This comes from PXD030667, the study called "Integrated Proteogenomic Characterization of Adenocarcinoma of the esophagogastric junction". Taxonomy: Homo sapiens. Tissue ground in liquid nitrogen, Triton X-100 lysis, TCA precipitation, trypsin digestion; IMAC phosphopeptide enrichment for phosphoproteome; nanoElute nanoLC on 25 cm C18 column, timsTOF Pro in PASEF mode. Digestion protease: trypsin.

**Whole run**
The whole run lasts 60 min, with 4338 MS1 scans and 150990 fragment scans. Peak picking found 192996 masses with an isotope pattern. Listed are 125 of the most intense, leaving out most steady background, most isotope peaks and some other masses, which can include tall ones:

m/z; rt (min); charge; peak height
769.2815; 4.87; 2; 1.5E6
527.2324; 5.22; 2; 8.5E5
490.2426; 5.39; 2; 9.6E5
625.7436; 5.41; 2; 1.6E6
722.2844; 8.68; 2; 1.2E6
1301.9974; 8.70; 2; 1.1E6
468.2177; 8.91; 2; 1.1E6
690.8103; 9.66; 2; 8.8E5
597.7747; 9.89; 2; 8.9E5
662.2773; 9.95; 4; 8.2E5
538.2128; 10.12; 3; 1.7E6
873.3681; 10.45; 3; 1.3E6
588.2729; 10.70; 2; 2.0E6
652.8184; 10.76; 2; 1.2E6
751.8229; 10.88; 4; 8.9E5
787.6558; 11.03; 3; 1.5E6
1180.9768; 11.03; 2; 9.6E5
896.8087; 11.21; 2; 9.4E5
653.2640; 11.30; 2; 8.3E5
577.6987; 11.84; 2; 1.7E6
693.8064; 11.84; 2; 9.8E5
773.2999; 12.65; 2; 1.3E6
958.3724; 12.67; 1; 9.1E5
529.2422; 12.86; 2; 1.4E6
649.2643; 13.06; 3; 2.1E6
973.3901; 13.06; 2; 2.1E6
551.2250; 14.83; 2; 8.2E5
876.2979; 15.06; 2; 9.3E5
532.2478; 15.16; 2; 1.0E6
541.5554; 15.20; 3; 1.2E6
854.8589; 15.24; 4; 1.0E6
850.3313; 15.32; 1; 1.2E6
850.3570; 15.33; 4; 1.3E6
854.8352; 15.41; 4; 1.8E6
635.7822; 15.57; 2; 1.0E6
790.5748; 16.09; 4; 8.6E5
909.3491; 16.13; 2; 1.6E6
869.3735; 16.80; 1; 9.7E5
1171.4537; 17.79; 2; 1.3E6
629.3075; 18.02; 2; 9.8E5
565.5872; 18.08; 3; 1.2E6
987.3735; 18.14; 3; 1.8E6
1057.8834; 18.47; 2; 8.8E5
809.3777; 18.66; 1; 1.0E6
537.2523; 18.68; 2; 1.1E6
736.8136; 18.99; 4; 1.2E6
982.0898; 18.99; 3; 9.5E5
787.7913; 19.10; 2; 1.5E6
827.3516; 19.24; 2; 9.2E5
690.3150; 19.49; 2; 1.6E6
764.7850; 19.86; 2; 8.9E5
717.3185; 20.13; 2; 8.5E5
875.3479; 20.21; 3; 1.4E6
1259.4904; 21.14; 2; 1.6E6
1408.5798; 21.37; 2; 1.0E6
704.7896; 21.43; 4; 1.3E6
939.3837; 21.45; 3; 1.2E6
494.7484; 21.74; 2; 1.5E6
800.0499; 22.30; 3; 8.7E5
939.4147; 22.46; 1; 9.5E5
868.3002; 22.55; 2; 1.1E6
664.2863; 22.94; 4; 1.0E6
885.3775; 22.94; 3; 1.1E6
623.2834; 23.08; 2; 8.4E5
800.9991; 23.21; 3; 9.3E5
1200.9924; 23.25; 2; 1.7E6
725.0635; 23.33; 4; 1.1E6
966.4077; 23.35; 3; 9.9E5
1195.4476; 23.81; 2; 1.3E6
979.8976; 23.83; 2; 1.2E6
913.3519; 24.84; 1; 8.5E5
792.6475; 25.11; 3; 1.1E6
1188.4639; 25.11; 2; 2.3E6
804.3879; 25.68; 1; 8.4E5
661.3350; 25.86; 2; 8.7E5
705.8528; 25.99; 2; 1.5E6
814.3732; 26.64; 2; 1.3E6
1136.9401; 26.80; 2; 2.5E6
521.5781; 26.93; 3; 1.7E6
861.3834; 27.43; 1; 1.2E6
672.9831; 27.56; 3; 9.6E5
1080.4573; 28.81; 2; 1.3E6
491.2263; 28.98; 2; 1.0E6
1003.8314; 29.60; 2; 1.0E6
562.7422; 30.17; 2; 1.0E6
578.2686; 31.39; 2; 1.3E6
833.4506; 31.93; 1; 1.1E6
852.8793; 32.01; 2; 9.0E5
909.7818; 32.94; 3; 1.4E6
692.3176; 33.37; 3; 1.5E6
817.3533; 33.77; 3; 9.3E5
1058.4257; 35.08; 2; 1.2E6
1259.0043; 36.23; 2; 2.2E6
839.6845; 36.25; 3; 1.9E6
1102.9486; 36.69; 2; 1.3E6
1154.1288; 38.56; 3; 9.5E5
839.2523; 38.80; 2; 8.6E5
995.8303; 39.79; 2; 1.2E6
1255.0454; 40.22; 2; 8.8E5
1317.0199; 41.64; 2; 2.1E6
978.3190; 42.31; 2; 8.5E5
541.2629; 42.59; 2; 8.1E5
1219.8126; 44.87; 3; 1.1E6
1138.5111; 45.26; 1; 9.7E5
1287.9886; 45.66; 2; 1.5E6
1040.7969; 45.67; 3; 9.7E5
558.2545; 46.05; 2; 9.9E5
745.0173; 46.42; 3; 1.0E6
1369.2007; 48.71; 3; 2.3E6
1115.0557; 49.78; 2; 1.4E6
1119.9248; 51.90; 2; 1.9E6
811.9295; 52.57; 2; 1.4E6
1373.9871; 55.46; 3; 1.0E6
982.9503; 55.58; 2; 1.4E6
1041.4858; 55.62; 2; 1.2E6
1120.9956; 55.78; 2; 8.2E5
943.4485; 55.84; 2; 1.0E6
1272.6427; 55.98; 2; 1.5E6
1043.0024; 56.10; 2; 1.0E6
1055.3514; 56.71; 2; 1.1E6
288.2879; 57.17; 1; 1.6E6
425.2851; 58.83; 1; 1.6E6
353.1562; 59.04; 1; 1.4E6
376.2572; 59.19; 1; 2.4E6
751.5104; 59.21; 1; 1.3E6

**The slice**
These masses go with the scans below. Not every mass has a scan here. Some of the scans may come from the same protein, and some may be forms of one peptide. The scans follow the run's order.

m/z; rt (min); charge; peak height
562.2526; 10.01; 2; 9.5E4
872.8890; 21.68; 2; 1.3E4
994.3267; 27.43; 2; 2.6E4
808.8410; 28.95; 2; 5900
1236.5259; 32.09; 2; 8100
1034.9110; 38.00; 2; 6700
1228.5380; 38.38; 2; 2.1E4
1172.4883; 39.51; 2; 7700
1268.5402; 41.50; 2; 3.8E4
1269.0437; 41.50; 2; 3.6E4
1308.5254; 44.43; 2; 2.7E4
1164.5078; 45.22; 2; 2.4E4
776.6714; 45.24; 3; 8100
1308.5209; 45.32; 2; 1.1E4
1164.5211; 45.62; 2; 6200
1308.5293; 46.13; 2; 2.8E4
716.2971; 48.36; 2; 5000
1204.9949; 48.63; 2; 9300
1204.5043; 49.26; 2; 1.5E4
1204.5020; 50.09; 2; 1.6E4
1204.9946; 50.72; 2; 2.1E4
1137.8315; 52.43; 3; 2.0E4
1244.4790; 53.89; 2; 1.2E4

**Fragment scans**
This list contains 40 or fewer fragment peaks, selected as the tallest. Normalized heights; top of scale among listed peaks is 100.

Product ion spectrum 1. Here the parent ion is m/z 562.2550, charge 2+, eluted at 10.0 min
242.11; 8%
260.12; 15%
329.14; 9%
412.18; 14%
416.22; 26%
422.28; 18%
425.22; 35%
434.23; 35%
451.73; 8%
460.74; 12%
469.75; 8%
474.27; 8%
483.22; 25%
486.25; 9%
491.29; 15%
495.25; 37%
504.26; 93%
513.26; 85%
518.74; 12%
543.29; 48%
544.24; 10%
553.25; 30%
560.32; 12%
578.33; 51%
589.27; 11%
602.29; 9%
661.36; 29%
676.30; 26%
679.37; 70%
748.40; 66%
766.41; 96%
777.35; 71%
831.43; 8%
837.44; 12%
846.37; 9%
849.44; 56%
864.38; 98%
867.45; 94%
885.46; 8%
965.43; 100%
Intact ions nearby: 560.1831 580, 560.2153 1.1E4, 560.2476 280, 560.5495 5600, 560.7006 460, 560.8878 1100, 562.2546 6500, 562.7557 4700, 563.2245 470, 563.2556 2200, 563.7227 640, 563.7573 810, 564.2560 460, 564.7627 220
Assigned peaks:
* 965.43 = y8
* 864.38 = y7
* 766.41 = y7-H3PO4
* 867.45 = y8-H3PO4
* 513.26 = prec-H3PO4(2+)
* 777.35 = y6
* 679.37 = y6-H3PO4
* 578.33 = y5-H3PO4
* 434.23 = y8-H3PO4(2+)
* 553.25 = prec-H2O(2+)
* 676.30 = y5
* 483.22 = y8(2+)
* 422.28 = y3
* 260.12 = b3
* 491.29 = y4-H3PO4
* 518.74 = y9(2+)
* 589.27 = y4
* 846.37 = y7-H2O
* 329.14 = b4-H2O
* 469.75 = y9-H3PO4(2+)
* 242.11 = b3-H2O
Call: SATSTSS(+79.97)FKK, confident

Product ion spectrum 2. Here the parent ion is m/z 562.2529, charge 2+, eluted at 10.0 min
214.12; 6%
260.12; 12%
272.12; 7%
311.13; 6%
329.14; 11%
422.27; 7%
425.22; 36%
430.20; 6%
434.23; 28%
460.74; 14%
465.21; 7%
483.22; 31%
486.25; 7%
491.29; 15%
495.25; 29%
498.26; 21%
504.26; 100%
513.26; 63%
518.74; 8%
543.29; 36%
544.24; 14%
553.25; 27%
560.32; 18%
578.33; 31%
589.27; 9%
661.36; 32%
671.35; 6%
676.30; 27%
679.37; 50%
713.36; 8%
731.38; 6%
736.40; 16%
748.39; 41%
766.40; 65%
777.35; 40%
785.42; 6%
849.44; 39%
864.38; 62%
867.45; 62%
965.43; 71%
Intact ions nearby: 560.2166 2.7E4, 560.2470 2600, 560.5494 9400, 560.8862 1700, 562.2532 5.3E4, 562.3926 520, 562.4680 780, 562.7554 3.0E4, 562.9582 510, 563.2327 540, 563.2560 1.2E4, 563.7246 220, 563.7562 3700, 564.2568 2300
The same precursor as scan 1 and at about the same time. The peaks in common include that scan's y3, y4, y5, y6, y7, y8, y8(2+) and y9(2+).
Assigned peaks:
* 965.43 = y8
* 766.40 = y7-H3PO4
* 513.26 = prec-H3PO4(2+)
* 867.45 = y8-H3PO4
* 864.38 = y7
* 679.37 = y6-H3PO4
* 777.35 = y6
* 483.22 = y8(2+)
* 578.33 = y5-H3PO4
* 434.23 = y8-H3PO4(2+)
* 553.25 = prec-H2O(2+)
* 676.30 = y5
* 491.29 = y4-H3PO4
* 260.12 = b3
* 329.14 = b4-H2O
* 589.27 = y4
* 518.74 = y9(2+)
* 422.27 = y3
* 430.20 = b5-H2O
Call: SATSTSS(+79.97)FKK, confident

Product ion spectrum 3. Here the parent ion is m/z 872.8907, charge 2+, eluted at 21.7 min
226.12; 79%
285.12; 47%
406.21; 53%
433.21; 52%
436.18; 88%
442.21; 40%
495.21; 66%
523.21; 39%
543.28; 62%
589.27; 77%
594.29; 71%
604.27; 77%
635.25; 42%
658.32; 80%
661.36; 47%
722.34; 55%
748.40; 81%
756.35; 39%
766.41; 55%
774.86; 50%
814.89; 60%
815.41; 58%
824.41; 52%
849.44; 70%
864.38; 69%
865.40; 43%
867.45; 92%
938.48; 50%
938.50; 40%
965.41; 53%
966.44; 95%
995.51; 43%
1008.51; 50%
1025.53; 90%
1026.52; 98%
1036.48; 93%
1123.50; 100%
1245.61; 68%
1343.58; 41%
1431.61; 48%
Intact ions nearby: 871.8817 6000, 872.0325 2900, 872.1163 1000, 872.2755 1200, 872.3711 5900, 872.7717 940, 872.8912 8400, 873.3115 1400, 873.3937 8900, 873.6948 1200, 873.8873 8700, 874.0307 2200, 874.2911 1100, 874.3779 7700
Assigned peaks:
* 1123.50 = y10
* 1026.52 = y10-H3PO4 isotope
* 867.45 = y8-H3PO4
* 1025.53 = y10-H3PO4
* 226.12 = b3-H2O
* 604.27 = b7-H2O
* 589.27 = y4
* 864.38 = y7
* 1245.61 = y12-H3PO4
* 766.41 = y7-H3PO4
* 1343.58 = y12
Call: VSGASGYSATSTSS(+79.97)FKK, possible; or VSGASGYSATSTS(+79.97)SFKK, unlikely; or VSGASGYSATST(+79.97)SSFKK, unlikely

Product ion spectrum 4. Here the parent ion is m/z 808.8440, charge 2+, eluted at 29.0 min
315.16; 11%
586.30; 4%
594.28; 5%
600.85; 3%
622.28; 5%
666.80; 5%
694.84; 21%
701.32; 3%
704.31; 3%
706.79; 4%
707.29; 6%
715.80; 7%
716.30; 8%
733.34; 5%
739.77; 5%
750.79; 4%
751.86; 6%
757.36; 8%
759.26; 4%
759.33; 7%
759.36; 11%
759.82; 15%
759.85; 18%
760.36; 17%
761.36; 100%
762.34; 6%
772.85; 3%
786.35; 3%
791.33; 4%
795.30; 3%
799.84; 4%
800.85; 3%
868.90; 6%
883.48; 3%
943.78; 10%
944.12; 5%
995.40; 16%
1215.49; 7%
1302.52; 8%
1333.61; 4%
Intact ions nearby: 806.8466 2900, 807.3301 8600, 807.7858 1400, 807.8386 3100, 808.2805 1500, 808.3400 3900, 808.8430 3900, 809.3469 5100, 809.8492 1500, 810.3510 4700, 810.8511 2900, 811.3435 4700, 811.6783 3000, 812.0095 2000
Assigned peaks:
* 759.85 = prec-H3PO4(2+)
* 995.40 = y9
* 315.16 = b4
* 1302.52 = y12
* 757.36 = y7
* 759.33 = y15(2+)
* 1215.49 = y11
* 715.80 = y14(2+)
* 707.29 = y14-NH3(2+)
* 762.34 = b9-H3PO4
* 622.28 = b7
* 666.80 = y14-H3PO4(2+)
* 750.79 = y15-NH3(2+)
* 706.79 = y14-H2O(2+)
* 799.84 = prec-H2O(2+)
Call: VSGASGYS(+79.97)ATSTSSFK, possible; or VSGASGYSATS(+79.97)TSSFK, unlikely; or VSGASGYSATSTS(+79.97)SFK, unlikely; or VSGASGYSATSTSS(+79.97)FK, unlikely

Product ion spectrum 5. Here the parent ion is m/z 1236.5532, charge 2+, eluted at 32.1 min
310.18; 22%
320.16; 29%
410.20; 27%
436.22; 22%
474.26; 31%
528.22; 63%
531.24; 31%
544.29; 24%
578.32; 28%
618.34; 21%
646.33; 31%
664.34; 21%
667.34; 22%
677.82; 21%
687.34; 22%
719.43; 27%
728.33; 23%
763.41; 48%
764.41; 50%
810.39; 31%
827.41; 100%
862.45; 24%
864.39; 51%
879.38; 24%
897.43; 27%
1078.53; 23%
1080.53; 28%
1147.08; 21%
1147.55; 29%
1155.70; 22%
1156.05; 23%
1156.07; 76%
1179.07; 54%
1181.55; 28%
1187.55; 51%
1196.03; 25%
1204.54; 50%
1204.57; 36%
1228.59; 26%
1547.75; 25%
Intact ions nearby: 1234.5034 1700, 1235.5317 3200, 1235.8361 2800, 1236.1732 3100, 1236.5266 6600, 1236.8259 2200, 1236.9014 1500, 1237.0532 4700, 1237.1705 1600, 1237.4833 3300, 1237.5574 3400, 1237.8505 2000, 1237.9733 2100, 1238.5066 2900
Assigned peaks:
* 827.41 = b8
* 528.22 = b5
* 864.39 = y7
* 1187.55 = prec-H3PO4(2+)
* 763.41 = b8-CH4SO
* 1204.57 = prec-CH4SO(2+)
* 578.32 = y5-H3PO4
* 1547.75 = y16-H3PO4
* 728.33 = b7
* 664.34 = b7-CH4SO
Call: HGSM(+15.99)VSLVSGASGYSATSTSS(+79.97)FKK, unlikely; or HGSM(+15.99)VSLVSGASGYSATSTS(+79.97)SFKK, unlikely; or HGSM(+15.99)VSLVSGASGYSATS(+79.97)TSSFKK, unlikely; or HGSM(+15.99)VSLVSGASGYS(+79.97)ATSTSSFKK, unlikely

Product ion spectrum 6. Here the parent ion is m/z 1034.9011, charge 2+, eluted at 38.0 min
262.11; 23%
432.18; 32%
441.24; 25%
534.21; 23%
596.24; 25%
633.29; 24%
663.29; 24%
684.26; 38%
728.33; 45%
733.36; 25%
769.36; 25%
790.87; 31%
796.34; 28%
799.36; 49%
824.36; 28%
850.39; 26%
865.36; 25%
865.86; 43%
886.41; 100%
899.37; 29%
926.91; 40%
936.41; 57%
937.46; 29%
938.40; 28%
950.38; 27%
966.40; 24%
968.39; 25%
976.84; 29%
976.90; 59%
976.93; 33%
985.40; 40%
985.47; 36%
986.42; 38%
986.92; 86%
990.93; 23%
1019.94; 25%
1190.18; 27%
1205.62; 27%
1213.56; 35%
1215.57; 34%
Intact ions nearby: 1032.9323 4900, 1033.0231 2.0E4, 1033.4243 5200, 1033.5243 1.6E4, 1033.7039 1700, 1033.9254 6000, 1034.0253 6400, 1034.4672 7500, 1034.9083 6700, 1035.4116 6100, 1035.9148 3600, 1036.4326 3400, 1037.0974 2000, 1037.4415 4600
Assigned peaks:
* 886.41 = y8
* 799.36 = y7
* 728.33 = y6
* 985.47 = y9
* 1213.56 = y11
* 899.37 = y16-NH3(2+)
Call: S(+79.97)SSM(+15.99)S(+79.97)SIDLVSASDDVHR, unlikely; or S(+79.97)SS(+79.97)M(+15.99)SSIDLVSASDDVHR, unlikely; or S(+79.97)SSM(+15.99)SS(+79.97)IDLVSASDDVHR, unlikely; or S(+79.97)S(+79.97)SM(+15.99)SSIDLVSASDDVHR, unlikely

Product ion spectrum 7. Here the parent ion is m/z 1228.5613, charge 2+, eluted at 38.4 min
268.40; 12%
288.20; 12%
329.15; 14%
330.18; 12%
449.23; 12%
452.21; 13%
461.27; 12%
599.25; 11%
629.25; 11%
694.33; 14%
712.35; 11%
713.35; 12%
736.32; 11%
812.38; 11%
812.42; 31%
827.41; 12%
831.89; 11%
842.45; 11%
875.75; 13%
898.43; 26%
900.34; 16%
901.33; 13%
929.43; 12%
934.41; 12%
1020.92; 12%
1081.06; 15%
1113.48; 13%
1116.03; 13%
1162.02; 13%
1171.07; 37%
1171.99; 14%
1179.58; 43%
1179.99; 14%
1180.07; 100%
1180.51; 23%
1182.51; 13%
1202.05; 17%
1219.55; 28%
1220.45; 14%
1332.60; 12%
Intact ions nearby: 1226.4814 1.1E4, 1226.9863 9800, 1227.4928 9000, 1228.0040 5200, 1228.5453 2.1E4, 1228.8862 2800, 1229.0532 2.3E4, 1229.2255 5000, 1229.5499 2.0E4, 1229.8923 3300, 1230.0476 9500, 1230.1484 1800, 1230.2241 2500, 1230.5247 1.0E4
Assigned peaks:
* 1179.58 = prec-H3PO4(2+)
* 1219.55 = prec-H2O(2+)
* 898.43 = b9
* 694.33 = b7-H2O
* 929.43 = y18(2+)
* 712.35 = b7
Call: HGSMVSLVSGASGYSATSTSS(+79.97)FKK, unlikely; or HGSMVSLVSGASGYSATSTS(+79.97)SFKK, unlikely; or HGSMVSLVSGASGYSATS(+79.97)TSSFKK, unlikely; or HGSMVSLVSGASGYS(+79.97)ATSTSSFKK, unlikely

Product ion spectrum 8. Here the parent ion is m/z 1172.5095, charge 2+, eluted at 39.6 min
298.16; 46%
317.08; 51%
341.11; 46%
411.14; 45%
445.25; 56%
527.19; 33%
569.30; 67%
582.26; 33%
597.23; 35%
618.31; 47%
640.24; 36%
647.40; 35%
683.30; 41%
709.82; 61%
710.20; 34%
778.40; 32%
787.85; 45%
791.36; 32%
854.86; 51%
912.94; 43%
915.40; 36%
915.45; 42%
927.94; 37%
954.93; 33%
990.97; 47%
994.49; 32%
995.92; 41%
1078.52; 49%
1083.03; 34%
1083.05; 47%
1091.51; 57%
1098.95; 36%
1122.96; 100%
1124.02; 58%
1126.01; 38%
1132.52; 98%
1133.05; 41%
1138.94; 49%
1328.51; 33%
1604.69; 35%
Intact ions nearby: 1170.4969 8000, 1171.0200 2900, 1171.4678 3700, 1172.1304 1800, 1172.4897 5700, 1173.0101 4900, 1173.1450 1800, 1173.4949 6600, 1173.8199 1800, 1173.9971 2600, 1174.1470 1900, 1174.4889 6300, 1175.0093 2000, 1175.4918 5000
Assigned peaks:
* 569.30 = y5
* 709.82 = b15-H3PO4(2+)
* 1078.52 = y10
* 915.45 = y9
* 597.23 = b6-H3PO4
Call: HGS(+79.97)M(+15.99)VSLVSGASGYSATSTSSFK, unlikely; or HGSM(+15.99)VS(+79.97)LVSGASGYSATSTSSFK, unlikely

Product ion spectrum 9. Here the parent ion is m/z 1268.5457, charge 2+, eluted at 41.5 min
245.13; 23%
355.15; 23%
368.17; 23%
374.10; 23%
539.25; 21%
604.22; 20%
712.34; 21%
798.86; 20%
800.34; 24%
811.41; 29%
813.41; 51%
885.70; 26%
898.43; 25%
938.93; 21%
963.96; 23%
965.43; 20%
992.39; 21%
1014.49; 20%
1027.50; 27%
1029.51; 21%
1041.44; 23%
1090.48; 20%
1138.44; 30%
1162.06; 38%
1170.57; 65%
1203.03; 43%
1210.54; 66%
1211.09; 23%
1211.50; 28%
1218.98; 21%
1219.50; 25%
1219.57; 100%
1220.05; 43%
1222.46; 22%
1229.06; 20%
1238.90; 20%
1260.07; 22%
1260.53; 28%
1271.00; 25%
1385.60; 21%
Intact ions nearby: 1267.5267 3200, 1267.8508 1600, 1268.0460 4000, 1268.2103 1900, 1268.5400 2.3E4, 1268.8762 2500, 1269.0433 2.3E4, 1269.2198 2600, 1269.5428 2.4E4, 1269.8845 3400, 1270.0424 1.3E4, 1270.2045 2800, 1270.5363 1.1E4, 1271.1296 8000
Assigned peaks: none made
Call: no confident match

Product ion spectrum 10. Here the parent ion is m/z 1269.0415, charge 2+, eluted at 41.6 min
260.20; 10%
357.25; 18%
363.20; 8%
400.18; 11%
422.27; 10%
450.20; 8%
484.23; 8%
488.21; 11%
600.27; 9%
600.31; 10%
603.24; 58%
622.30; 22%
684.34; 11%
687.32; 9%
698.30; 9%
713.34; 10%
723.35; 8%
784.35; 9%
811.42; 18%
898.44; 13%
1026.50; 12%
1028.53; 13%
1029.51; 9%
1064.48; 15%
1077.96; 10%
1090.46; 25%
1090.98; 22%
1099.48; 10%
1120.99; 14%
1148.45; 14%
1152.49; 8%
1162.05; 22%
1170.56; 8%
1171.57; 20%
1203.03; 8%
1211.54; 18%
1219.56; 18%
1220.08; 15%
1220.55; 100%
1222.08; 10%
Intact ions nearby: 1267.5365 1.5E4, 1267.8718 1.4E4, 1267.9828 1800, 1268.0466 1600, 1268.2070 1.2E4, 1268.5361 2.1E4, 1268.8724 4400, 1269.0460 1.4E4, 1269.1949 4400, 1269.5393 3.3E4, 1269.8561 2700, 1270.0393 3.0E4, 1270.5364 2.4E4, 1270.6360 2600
Assigned peaks: none made
Call: unidentified

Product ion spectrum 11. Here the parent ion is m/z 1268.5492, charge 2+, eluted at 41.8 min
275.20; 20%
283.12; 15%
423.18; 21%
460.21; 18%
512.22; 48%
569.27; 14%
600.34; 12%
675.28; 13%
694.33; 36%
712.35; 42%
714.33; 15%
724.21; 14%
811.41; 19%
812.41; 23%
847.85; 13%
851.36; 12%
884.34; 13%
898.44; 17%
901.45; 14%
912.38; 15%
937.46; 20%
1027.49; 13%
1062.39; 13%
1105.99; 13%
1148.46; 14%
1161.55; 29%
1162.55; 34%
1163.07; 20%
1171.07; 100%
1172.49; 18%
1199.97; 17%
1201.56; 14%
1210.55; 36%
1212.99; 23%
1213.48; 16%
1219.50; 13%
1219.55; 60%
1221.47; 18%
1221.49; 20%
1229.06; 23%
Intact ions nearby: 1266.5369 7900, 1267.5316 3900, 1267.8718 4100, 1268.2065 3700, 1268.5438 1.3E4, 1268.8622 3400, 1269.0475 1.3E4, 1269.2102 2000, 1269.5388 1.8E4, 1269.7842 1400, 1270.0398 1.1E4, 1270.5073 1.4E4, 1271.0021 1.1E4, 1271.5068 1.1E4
Assigned peaks: none made
Call: unassigned

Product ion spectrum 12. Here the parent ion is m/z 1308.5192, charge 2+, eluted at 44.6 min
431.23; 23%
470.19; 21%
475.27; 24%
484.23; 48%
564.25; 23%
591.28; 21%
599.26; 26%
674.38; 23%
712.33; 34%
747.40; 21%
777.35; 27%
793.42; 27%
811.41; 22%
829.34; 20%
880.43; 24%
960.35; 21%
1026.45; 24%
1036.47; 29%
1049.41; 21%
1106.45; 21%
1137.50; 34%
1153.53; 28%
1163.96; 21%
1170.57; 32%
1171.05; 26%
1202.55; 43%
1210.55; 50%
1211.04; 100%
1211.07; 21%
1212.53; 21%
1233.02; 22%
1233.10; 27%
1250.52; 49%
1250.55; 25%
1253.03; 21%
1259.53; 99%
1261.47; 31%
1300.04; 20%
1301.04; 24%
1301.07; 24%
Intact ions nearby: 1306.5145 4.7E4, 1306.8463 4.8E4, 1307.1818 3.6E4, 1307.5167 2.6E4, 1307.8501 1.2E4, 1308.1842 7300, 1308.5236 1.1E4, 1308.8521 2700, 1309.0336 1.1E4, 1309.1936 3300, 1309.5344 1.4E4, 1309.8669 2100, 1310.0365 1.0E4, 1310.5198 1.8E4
Assigned peaks:
* 1259.53 = prec-H3PO4(2+)
* 1250.52 = b13
* 1036.47 = y9
* 777.35 = y6
* 599.26 = b6
* 880.43 = b9-H3PO4
* 431.23 = internal MVSL
* 811.41 = b8
* 1106.45 = b11
Call: HGSMVSLVS(+79.97)GASGYS(+79.97)ATST(+79.97)SSFKK, possible; or HGSMVSLVS(+79.97)GASGYSATS(+79.97)T(+79.97)SSFKK, unlikely; or HGSMVSLVS(+79.97)GAS(+79.97)GYSATST(+79.97)SSFKK, unlikely; or HGSMVSLVS(+79.97)GASGY(+79.97)SATSTSS(+79.97)FKK, unlikely

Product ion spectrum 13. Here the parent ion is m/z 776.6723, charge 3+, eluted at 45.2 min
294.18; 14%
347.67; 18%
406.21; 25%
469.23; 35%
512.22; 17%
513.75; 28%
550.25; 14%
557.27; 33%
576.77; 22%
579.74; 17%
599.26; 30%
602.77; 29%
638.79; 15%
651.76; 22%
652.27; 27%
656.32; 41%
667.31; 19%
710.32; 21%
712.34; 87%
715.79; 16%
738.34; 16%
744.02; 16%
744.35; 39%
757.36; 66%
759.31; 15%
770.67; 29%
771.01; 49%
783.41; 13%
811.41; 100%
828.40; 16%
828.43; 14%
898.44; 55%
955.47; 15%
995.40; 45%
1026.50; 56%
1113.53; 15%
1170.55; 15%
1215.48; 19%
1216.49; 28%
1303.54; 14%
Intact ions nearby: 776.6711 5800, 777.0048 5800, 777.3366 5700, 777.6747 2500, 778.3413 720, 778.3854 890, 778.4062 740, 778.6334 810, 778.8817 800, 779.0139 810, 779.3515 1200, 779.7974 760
Assigned peaks:
* 811.41 = b8
* 712.34 = b7
* 757.36 = y7
* 1026.50 = b11
* 898.44 = b9
* 771.01 = prec-NH3(3+)
* 995.40 = y9
* 656.32 = y6
* 744.35 = prec-H3PO4(3+) isotope
* 469.23 = b10-H2O(2+)
* 557.27 = b12(2+)
* 599.26 = b6
* 770.67 = prec-H2O(3+)
* 602.77 = y12-H3PO4(2+)
* 513.75 = b11(2+)
* 652.27 = y12(2+) isotope
* 406.21 = b8(2+)
* 651.76 = y12(2+)
* 576.77 = b13-H2O(2+)
* 710.32 = y15-H3PO4(2+)
* 1215.48 = y11
* 667.31 = b14(2+)
* 347.67 = b7-H2O(2+)
* 579.74 = y10(2+)
* 512.22 = b5
* 715.79 = y14(2+)
* 828.40 = y8
* 744.02 = prec-H3PO4(3+)
* 759.31 = y15(2+)
* 955.47 = b10
* 1113.53 = b12
* 1170.55 = b13
* 294.18 = y2
Call: HGSMVSLVSGASGYS(+79.97)ATSTSSFK, confident

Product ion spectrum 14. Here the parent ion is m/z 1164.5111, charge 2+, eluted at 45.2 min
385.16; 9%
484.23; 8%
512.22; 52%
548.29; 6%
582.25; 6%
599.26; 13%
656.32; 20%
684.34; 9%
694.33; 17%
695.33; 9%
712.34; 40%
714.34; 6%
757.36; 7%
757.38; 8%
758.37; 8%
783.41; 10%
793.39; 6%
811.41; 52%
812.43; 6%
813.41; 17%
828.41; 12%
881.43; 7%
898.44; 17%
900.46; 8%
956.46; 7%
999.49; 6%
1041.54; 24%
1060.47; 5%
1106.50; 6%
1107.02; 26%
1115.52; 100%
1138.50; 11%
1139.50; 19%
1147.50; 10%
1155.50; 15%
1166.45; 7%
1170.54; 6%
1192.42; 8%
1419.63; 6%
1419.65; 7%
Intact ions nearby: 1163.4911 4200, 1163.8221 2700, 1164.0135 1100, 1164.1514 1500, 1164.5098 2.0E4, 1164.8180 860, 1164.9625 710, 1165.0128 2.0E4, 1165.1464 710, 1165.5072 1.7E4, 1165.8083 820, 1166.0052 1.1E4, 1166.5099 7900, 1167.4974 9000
Same neutral mass as scan 13, at another charge and at about the same time. Recurring here: that scan's b6, b7, b8, b9, b13, y6, y7 and y8.
Assigned peaks:
* 1115.52 = prec-H3PO4(2+)
* 811.41 = b8
* 512.22 = b5
* 712.34 = b7
* 656.32 = y6
* 694.33 = b7-H2O
* 898.44 = b9
* 1155.50 = prec-H2O(2+)
* 599.26 = b6
* 828.41 = y8
* 783.41 = a8
* 684.34 = a7
* 757.38 = y7
* 484.23 = a5
* 793.39 = b8-H2O
* 1419.63 = y15-H3PO4
* 1170.54 = b13
* 1060.47 = y10-H3PO4
Call: HGSMVSLVSGASGYS(+79.97)ATSTSSFK, likely; or HGSMVSLVSGAS(+79.97)GYSATSTSSFK, unlikely

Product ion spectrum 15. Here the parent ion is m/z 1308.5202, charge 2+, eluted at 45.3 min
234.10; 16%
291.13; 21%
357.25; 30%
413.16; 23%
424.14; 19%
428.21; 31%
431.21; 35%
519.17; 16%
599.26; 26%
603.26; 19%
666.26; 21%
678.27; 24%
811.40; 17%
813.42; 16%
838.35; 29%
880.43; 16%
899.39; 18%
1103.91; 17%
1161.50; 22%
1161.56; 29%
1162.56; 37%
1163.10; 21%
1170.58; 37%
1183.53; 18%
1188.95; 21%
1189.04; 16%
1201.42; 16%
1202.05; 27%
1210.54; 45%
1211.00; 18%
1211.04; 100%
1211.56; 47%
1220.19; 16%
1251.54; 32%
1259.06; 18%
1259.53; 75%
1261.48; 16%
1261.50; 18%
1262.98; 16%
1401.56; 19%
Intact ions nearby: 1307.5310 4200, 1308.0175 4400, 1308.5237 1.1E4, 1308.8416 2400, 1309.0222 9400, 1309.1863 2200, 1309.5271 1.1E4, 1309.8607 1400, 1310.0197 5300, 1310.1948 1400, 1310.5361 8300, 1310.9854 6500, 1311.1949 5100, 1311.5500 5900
Assigned peaks: none made
Call: unassigned

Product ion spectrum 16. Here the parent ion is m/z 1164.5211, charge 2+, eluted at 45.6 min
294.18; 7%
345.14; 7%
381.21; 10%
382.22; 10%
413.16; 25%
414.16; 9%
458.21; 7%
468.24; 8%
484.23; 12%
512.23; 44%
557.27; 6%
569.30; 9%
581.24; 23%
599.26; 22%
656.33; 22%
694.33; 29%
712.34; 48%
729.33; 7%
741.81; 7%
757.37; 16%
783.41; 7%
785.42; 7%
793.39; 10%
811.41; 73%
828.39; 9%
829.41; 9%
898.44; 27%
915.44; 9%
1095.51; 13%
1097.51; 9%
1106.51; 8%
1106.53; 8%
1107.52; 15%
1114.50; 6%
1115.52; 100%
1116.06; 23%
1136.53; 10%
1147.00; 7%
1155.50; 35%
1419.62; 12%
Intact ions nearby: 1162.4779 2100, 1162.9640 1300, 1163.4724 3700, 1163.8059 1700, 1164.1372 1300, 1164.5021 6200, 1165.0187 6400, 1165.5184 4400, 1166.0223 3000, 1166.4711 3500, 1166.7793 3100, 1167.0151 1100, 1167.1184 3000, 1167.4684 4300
Same neutral mass as scan 13, in a different charge state and at about the same time. A modification may sit on another residue here, which would move the fragments between the two sites. The peaks in common include that scan's b5, b6, b7, b8, b9, y2, y6 and y7.
Assigned peaks:
* 1115.52 = prec-H3PO4(2+)
* 811.41 = b8
* 712.34 = b7
* 512.23 = b5
* 1155.50 = prec-H2O(2+)
* 694.33 = b7-H2O
* 898.44 = b9
* 413.16 = b4
* 581.24 = b6-H2O
* 656.33 = y6
* 599.26 = b6
* 757.37 = y7
* 1095.51 = b12-H3PO4
* 1419.62 = y15-H3PO4
* 484.23 = a5
* 381.21 = y3
* 569.30 = y5
* 915.44 = y9
* 468.24 = y4
* 741.81 = b15-H2O(2+)
* 294.18 = y2
* 783.41 = a8
Call: HGSMVSLVSGAS(+79.97)GYSATSTSSFK, probable; or HGSMVSLVS(+79.97)GASGYSATSTSSFK, unlikely; or HGSMVSLVSGASGYS(+79.97)ATSTSSFK, unlikely

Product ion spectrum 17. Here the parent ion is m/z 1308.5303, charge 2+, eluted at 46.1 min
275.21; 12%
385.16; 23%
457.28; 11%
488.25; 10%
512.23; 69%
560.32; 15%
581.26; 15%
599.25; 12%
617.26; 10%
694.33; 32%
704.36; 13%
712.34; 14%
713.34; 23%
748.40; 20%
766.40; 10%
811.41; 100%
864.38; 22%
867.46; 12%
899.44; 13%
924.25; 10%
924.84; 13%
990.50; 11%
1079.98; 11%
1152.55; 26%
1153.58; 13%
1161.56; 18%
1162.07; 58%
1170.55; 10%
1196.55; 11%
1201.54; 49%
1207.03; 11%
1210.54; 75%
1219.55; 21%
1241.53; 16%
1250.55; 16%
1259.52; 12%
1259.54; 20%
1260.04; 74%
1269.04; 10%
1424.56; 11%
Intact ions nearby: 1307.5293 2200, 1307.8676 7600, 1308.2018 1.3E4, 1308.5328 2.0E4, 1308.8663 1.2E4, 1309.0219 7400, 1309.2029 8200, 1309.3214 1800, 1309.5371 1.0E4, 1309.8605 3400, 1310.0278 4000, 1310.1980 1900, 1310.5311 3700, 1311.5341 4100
Assigned peaks:
* 811.41 = b8
* 512.23 = b5
* 694.33 = b7-H2O
* 1152.55 = b13-H2O
* 864.38 = y7
* 1259.54 = prec-H3PO4(2+)
* 712.34 = b7
* 275.21 = y2
* 599.25 = b6
* 766.40 = y7-H3PO4
* 1170.55 = b13
Call: HGSMVSLVSGASGY(+79.97)S(+79.97)ATSTSS(+79.97)FKK, unlikely; or HGSMVSLVS(+79.97)GASGYS(+79.97)ATSTSS(+79.97)FKK, unlikely; or HGSMVSLVS(+79.97)GAS(+79.97)GYSATSTSS(+79.97)FKK, unlikely; or HGSMVSLVS(+79.97)GASGY(+79.97)SATSTS(+79.97)SFKK, unlikely

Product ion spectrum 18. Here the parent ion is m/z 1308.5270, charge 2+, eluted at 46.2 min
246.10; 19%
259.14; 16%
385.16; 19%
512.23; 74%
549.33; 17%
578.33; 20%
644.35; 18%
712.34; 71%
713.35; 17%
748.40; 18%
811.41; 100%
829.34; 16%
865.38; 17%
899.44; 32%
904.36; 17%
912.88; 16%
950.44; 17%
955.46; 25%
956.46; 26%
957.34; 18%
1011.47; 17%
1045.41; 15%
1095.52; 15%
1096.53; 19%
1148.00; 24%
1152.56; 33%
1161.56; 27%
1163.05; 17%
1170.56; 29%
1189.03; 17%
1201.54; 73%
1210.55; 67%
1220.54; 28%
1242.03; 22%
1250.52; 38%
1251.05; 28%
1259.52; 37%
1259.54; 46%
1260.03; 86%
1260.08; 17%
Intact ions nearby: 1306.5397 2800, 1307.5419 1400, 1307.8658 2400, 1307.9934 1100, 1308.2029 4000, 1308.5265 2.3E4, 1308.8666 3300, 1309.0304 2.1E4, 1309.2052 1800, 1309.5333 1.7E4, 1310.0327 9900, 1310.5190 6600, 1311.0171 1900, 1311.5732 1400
Assigned peaks:
* 811.41 = b8
* 1260.03 = prec-H3PO4(2+) isotope
* 512.23 = b5
* 712.34 = b7
* 1259.54 = prec-H3PO4(2+)
* 1152.56 = b13-H2O
* 1170.56 = b13
* 956.46 = b10 isotope
* 955.46 = b10
* 578.33 = y5-H3PO4
* 1096.53 = b12-H2O isotope
* 1045.41 = y8
* 1095.52 = b12-H2O
Call: HGSMVSLVSGASGYS(+79.97)ATS(+79.97)TS(+79.97)SFKK, unlikely; or HGSMVSLVSGASGYS(+79.97)AT(+79.97)STSS(+79.97)FKK, unlikely; or HGSMVSLVSGASGYS(+79.97)ATSTS(+79.97)S(+79.97)FKK, unlikely; or HGSMVSLVSGASGYS(+79.97)ATST(+79.97)S(+79.97)SFKK, unlikely

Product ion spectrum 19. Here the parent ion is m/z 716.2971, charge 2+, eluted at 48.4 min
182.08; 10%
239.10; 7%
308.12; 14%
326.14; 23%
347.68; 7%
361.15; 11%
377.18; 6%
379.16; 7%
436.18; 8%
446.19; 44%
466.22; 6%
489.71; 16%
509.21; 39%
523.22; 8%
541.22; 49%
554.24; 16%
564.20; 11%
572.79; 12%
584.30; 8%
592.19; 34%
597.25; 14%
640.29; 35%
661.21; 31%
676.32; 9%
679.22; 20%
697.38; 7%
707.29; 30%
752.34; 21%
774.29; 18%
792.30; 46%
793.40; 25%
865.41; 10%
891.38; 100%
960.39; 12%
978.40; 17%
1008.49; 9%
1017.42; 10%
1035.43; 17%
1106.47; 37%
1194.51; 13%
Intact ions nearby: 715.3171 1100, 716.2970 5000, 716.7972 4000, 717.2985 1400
Assigned peaks:
* 891.38 = b8
* 541.22 = y6
* 792.30 = b7
* 446.19 = b8(2+)
* 509.21 = b10-H2O(2+)
* 1106.47 = b11
* 640.29 = y7
* 592.19 = b5
* 661.21 = b6-H2O
* 707.29 = prec-H2O(2+)
* 793.40 = b8-H3PO4
* 326.14 = y3
* 679.22 = b6
* 774.29 = b7-H2O
* 1035.43 = b10
* 978.40 = b9
* 489.71 = b9(2+)
* 308.12 = y3-H2O
* 597.25 = b12(2+)
* 960.39 = b9-H2O
* 564.20 = a5
* 1017.42 = b10-H2O
* 182.08 = y1
* 1008.49 = b11-H3PO4
* 436.18 = y5-H2O
* 523.22 = y6-H2O
* 239.10 = y2
* 379.16 = y4-H2O
* 347.68 = b7-H3PO4(2+)
Call: HGS(+79.97)MVSLVSGASGY, confident

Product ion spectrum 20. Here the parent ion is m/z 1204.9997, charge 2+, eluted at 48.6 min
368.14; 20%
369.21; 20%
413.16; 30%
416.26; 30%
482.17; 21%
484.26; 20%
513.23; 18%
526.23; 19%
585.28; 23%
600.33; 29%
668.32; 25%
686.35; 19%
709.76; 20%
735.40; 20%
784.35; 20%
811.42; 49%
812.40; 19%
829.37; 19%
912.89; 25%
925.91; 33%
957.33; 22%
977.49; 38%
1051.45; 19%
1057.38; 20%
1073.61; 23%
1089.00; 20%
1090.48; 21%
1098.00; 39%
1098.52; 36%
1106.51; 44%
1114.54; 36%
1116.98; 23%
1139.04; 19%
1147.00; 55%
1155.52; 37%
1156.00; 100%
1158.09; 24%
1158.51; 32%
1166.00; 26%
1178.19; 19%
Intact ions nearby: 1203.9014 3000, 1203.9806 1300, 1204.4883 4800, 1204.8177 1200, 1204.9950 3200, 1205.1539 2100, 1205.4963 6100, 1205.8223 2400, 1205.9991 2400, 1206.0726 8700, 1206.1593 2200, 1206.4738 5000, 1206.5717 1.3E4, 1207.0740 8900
Assigned peaks: none made
Call: no peptide assigned

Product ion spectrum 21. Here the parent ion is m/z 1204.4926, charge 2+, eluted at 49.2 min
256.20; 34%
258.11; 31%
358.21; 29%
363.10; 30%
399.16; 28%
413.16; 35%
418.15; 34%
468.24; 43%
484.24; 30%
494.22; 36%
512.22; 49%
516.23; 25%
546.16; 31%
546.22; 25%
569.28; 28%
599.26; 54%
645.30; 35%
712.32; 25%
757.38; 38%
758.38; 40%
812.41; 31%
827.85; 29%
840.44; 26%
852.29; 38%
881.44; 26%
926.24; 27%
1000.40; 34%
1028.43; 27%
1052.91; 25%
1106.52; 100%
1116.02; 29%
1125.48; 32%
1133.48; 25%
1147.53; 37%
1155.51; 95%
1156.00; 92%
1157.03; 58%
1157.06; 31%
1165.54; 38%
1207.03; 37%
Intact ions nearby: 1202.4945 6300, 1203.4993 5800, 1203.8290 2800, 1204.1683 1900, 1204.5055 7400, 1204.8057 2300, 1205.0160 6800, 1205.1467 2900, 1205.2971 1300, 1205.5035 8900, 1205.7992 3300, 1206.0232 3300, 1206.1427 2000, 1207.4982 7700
Assigned peaks:
* 1155.51 = prec-H3PO4(2+)
* 599.26 = b6
* 512.22 = b5
* 468.24 = y4
* 757.38 = y7
* 494.22 = b5-H2O
* 413.16 = b4
* 827.85 = b17-H3PO4(2+)
* 569.28 = y5
Call: HGSMVSLVS(+79.97)GAS(+79.97)GYSATSTSSFK, unlikely; or HGSMVSLVS(+79.97)GASGYS(+79.97)ATSTSSFK, unlikely; or HGSMVSLVSGAS(+79.97)GYS(+79.97)ATSTSSFK, unlikely; or HGSMVS(+79.97)LVS(+79.97)GASGYSATSTSSFK, unlikely

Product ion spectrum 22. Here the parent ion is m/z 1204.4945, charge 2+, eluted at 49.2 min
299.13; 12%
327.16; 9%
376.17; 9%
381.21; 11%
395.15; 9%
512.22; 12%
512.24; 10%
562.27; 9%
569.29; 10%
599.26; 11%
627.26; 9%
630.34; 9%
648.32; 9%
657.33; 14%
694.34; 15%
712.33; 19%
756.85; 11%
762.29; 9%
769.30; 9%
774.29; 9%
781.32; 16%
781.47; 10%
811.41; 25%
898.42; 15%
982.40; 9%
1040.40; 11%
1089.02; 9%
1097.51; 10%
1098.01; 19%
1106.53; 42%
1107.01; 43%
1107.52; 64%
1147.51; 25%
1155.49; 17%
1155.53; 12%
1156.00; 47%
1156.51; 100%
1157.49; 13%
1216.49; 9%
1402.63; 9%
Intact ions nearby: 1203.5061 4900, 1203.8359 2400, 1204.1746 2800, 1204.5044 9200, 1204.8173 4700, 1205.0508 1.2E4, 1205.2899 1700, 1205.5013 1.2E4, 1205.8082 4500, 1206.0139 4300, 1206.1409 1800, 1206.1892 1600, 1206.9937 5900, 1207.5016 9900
Assigned peaks:
* 811.41 = b8
* 712.33 = b7
* 1155.49 = prec-H3PO4(2+)
* 694.34 = b7-H2O
* 512.22 = b5
* 381.21 = y3
* 599.26 = b6
* 569.29 = y5
* 1402.63 = b15-H3PO4
* 395.15 = b4-H2O
Call: HGSMVSLVS(+79.97)GASGYSATS(+79.97)TSSFK, unlikely; or HGSMVSLVSGASGYS(+79.97)ATS(+79.97)TSSFK, unlikely; or HGSMVSLVSGAS(+79.97)GYSATS(+79.97)TSSFK, unlikely; or HGSMVSLVS(+79.97)GASGYSAT(+79.97)STSSFK, unlikely

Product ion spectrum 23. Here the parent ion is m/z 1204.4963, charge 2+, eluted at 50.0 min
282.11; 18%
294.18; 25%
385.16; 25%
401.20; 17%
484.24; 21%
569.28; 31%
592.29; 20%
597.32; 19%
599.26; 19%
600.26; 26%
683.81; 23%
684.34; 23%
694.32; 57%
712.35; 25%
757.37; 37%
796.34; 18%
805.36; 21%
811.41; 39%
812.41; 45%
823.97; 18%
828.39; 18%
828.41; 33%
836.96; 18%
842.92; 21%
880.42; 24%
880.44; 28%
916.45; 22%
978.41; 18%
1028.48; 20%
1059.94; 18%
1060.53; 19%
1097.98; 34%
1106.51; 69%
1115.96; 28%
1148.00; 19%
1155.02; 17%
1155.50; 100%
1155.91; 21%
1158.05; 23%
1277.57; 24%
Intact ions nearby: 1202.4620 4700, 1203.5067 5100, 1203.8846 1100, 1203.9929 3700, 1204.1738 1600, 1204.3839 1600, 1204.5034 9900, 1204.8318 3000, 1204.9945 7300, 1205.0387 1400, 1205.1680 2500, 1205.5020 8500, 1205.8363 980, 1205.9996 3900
Assigned peaks:
* 1155.50 = prec-H3PO4(2+)
* 694.32 = b7-H2O
* 811.41 = b8
* 757.37 = y7
* 828.41 = y8
* 569.28 = y5
* 880.44 = b9-H3PO4
* 294.18 = y2
* 712.35 = b7
* 599.26 = b6
* 978.41 = b9
Call: HGSMVSLVS(+79.97)GAS(+79.97)GYSATSTSSFK, possible; or HGSMVSLVS(+79.97)GASGYS(+79.97)ATSTSSFK, unlikely; or HGSMVSLVS(+79.97)GASGY(+79.97)SATSTSSFK, unlikely

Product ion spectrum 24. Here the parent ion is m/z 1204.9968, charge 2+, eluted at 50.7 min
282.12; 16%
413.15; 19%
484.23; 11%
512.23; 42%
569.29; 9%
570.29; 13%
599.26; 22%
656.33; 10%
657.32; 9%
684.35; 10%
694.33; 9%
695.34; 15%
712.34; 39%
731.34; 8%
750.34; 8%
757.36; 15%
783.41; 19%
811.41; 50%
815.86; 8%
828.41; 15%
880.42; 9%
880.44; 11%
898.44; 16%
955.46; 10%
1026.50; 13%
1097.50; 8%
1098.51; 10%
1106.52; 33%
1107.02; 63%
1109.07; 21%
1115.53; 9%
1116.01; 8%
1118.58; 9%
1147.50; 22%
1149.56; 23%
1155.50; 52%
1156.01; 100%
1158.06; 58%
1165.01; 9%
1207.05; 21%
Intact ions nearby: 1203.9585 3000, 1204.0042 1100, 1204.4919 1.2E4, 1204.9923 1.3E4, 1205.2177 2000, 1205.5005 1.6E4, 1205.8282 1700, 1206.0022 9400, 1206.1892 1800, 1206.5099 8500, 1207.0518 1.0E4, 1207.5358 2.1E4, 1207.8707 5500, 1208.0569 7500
Assigned peaks:
* 1156.01 = prec-H3PO4(2+) isotope
* 1155.50 = prec-H3PO4(2+)
* 811.41 = b8
* 512.23 = b5
* 712.34 = b7
* 599.26 = b6
* 413.15 = b4
* 783.41 = a8
* 898.44 = b9
* 282.12 = b3
* 757.36 = y7
* 828.41 = y8
* 570.29 = y5 isotope
* 1026.50 = b11
* 484.23 = a5
* 880.44 = b9-H2O
* 656.33 = y6
* 684.35 = a7
* 955.46 = b10
* 694.33 = b7-H2O
* 569.29 = y5
Call: HGSMVSLVSGAS(+79.97)GYS(+79.97)ATSTSSFK isolated at M+1, likely; or HGSMVSLVSGAS(+79.97)GY(+79.97)SATSTSSFK isolated at M+1, unlikely; or HGSMVSLVSGASGY(+79.97)S(+79.97)ATSTSSFK isolated at M+1, unlikely

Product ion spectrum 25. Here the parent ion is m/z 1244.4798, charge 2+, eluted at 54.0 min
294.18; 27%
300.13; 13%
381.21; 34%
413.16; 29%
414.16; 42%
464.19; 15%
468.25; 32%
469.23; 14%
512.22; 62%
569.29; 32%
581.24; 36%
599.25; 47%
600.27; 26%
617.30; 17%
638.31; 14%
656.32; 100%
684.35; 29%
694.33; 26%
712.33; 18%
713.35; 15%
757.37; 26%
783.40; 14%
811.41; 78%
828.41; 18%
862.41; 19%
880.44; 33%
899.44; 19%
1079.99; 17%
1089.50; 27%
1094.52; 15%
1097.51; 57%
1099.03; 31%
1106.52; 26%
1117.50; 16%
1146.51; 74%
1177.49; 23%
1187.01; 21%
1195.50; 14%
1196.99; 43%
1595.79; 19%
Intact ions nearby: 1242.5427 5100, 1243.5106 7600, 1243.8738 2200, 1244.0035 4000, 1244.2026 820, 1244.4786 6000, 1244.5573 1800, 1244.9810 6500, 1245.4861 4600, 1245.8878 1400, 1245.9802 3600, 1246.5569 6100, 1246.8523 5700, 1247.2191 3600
Compared with scan 16, this peptide measures about 159.92 Da heavier. Recurring here: that scan's b7, b8, y2, y3, y4, y5, y6 and y7.
Assigned peaks:
* 656.32 = y6
* 811.41 = b8
* 512.22 = b5
* 599.25 = b6
* 581.24 = b6-H2O
* 381.21 = y3
* 880.44 = b9-H3PO4
* 468.25 = y4
* 569.29 = y5
* 413.16 = b4
* 684.35 = a7
* 294.18 = y2
* 757.37 = y7
* 694.33 = b7-H2O
* 828.41 = y8
* 712.33 = b7
* 1117.50 = y11-H3PO4
* 638.31 = y6-H2O
* 1195.50 = prec-H3PO4(2+)
Call: HGSMVSLVS(+79.97)GAS(+79.97)GYS(+79.97)ATSTSSFK, probable

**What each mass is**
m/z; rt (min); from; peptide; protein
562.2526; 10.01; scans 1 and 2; SATSTSS(+79.97)FKK; CERT1
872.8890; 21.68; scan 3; VSGASGYSATSTSS(+79.97)FKK (site uncertain); CERT1
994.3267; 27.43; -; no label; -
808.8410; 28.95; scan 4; VSGASGYS(+79.97)ATSTSSFK (only a guess); CERT1, if the peptide is right
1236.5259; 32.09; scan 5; HGSM(+15.99)VSLVSGASGYSATSTSS(+79.97)FKK (only a guess); CERT1, if the peptide is right
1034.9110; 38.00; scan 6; S(+79.97)SSM(+15.99)S(+79.97)SIDLVSASDDVHR (only a guess); CERT1, if the peptide is right
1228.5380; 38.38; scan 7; HGSMVSLVSGASGYSATSTSS(+79.97)FKK (only a guess); CERT1, if the peptide is right
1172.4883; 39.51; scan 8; HGS(+79.97)M(+15.99)VSLVSGASGYSATSTSSFK (only a guess); CERT1, if the peptide is right
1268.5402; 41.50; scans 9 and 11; no label; -
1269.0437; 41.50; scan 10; no label; -
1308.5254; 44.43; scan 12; HGSMVSLVS(+79.97)GASGYS(+79.97)ATST(+79.97)SSFKK (only a guess); CERT1, if the peptide is right
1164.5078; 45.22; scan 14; HGSMVSLVSGASGYS(+79.97)ATSTSSFK (site uncertain); CERT1
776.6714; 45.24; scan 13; HGSMVSLVSGASGYS(+79.97)ATSTSSFK; CERT1
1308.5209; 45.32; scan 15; no label; -
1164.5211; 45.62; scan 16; HGSMVSLVSGAS(+79.97)GYSATSTSSFK (site uncertain); CERT1
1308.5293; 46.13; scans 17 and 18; HGSMVSLVSGASGY(+79.97)S(+79.97)ATSTSS(+79.97)FKK (only a guess); CERT1, if the peptide is right
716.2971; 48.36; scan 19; HGS(+79.97)MVSLVSGASGY; CERT1
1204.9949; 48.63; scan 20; no label; -
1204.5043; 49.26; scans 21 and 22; HGSMVSLVS(+79.97)GAS(+79.97)GYSATSTSSFK (only a guess); CERT1, if the peptide is right
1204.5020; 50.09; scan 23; HGSMVSLVS(+79.97)GAS(+79.97)GYSATSTSSFK (only a guess); CERT1, if the peptide is right
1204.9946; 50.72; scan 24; HGSMVSLVSGAS(+79.97)GYS(+79.97)ATSTSSFK isolated at M+1 (site uncertain); CERT1
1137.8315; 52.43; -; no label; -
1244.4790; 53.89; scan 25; HGSMVSLVS(+79.97)GAS(+79.97)GYS(+79.97)ATSTSSFK; CERT1

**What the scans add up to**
- Scans 1, 2, 3, 13, 14, 16, 19, 24 and 25: 4 peptides of Ceramide transfer protein (CERT1, Q9Y5P4). These scans cover residues 130-153 of its 624 residues. Scans 4, 5, 6, 7, 8, 12, 17, 18, 21, 22 and 23 may belong here too.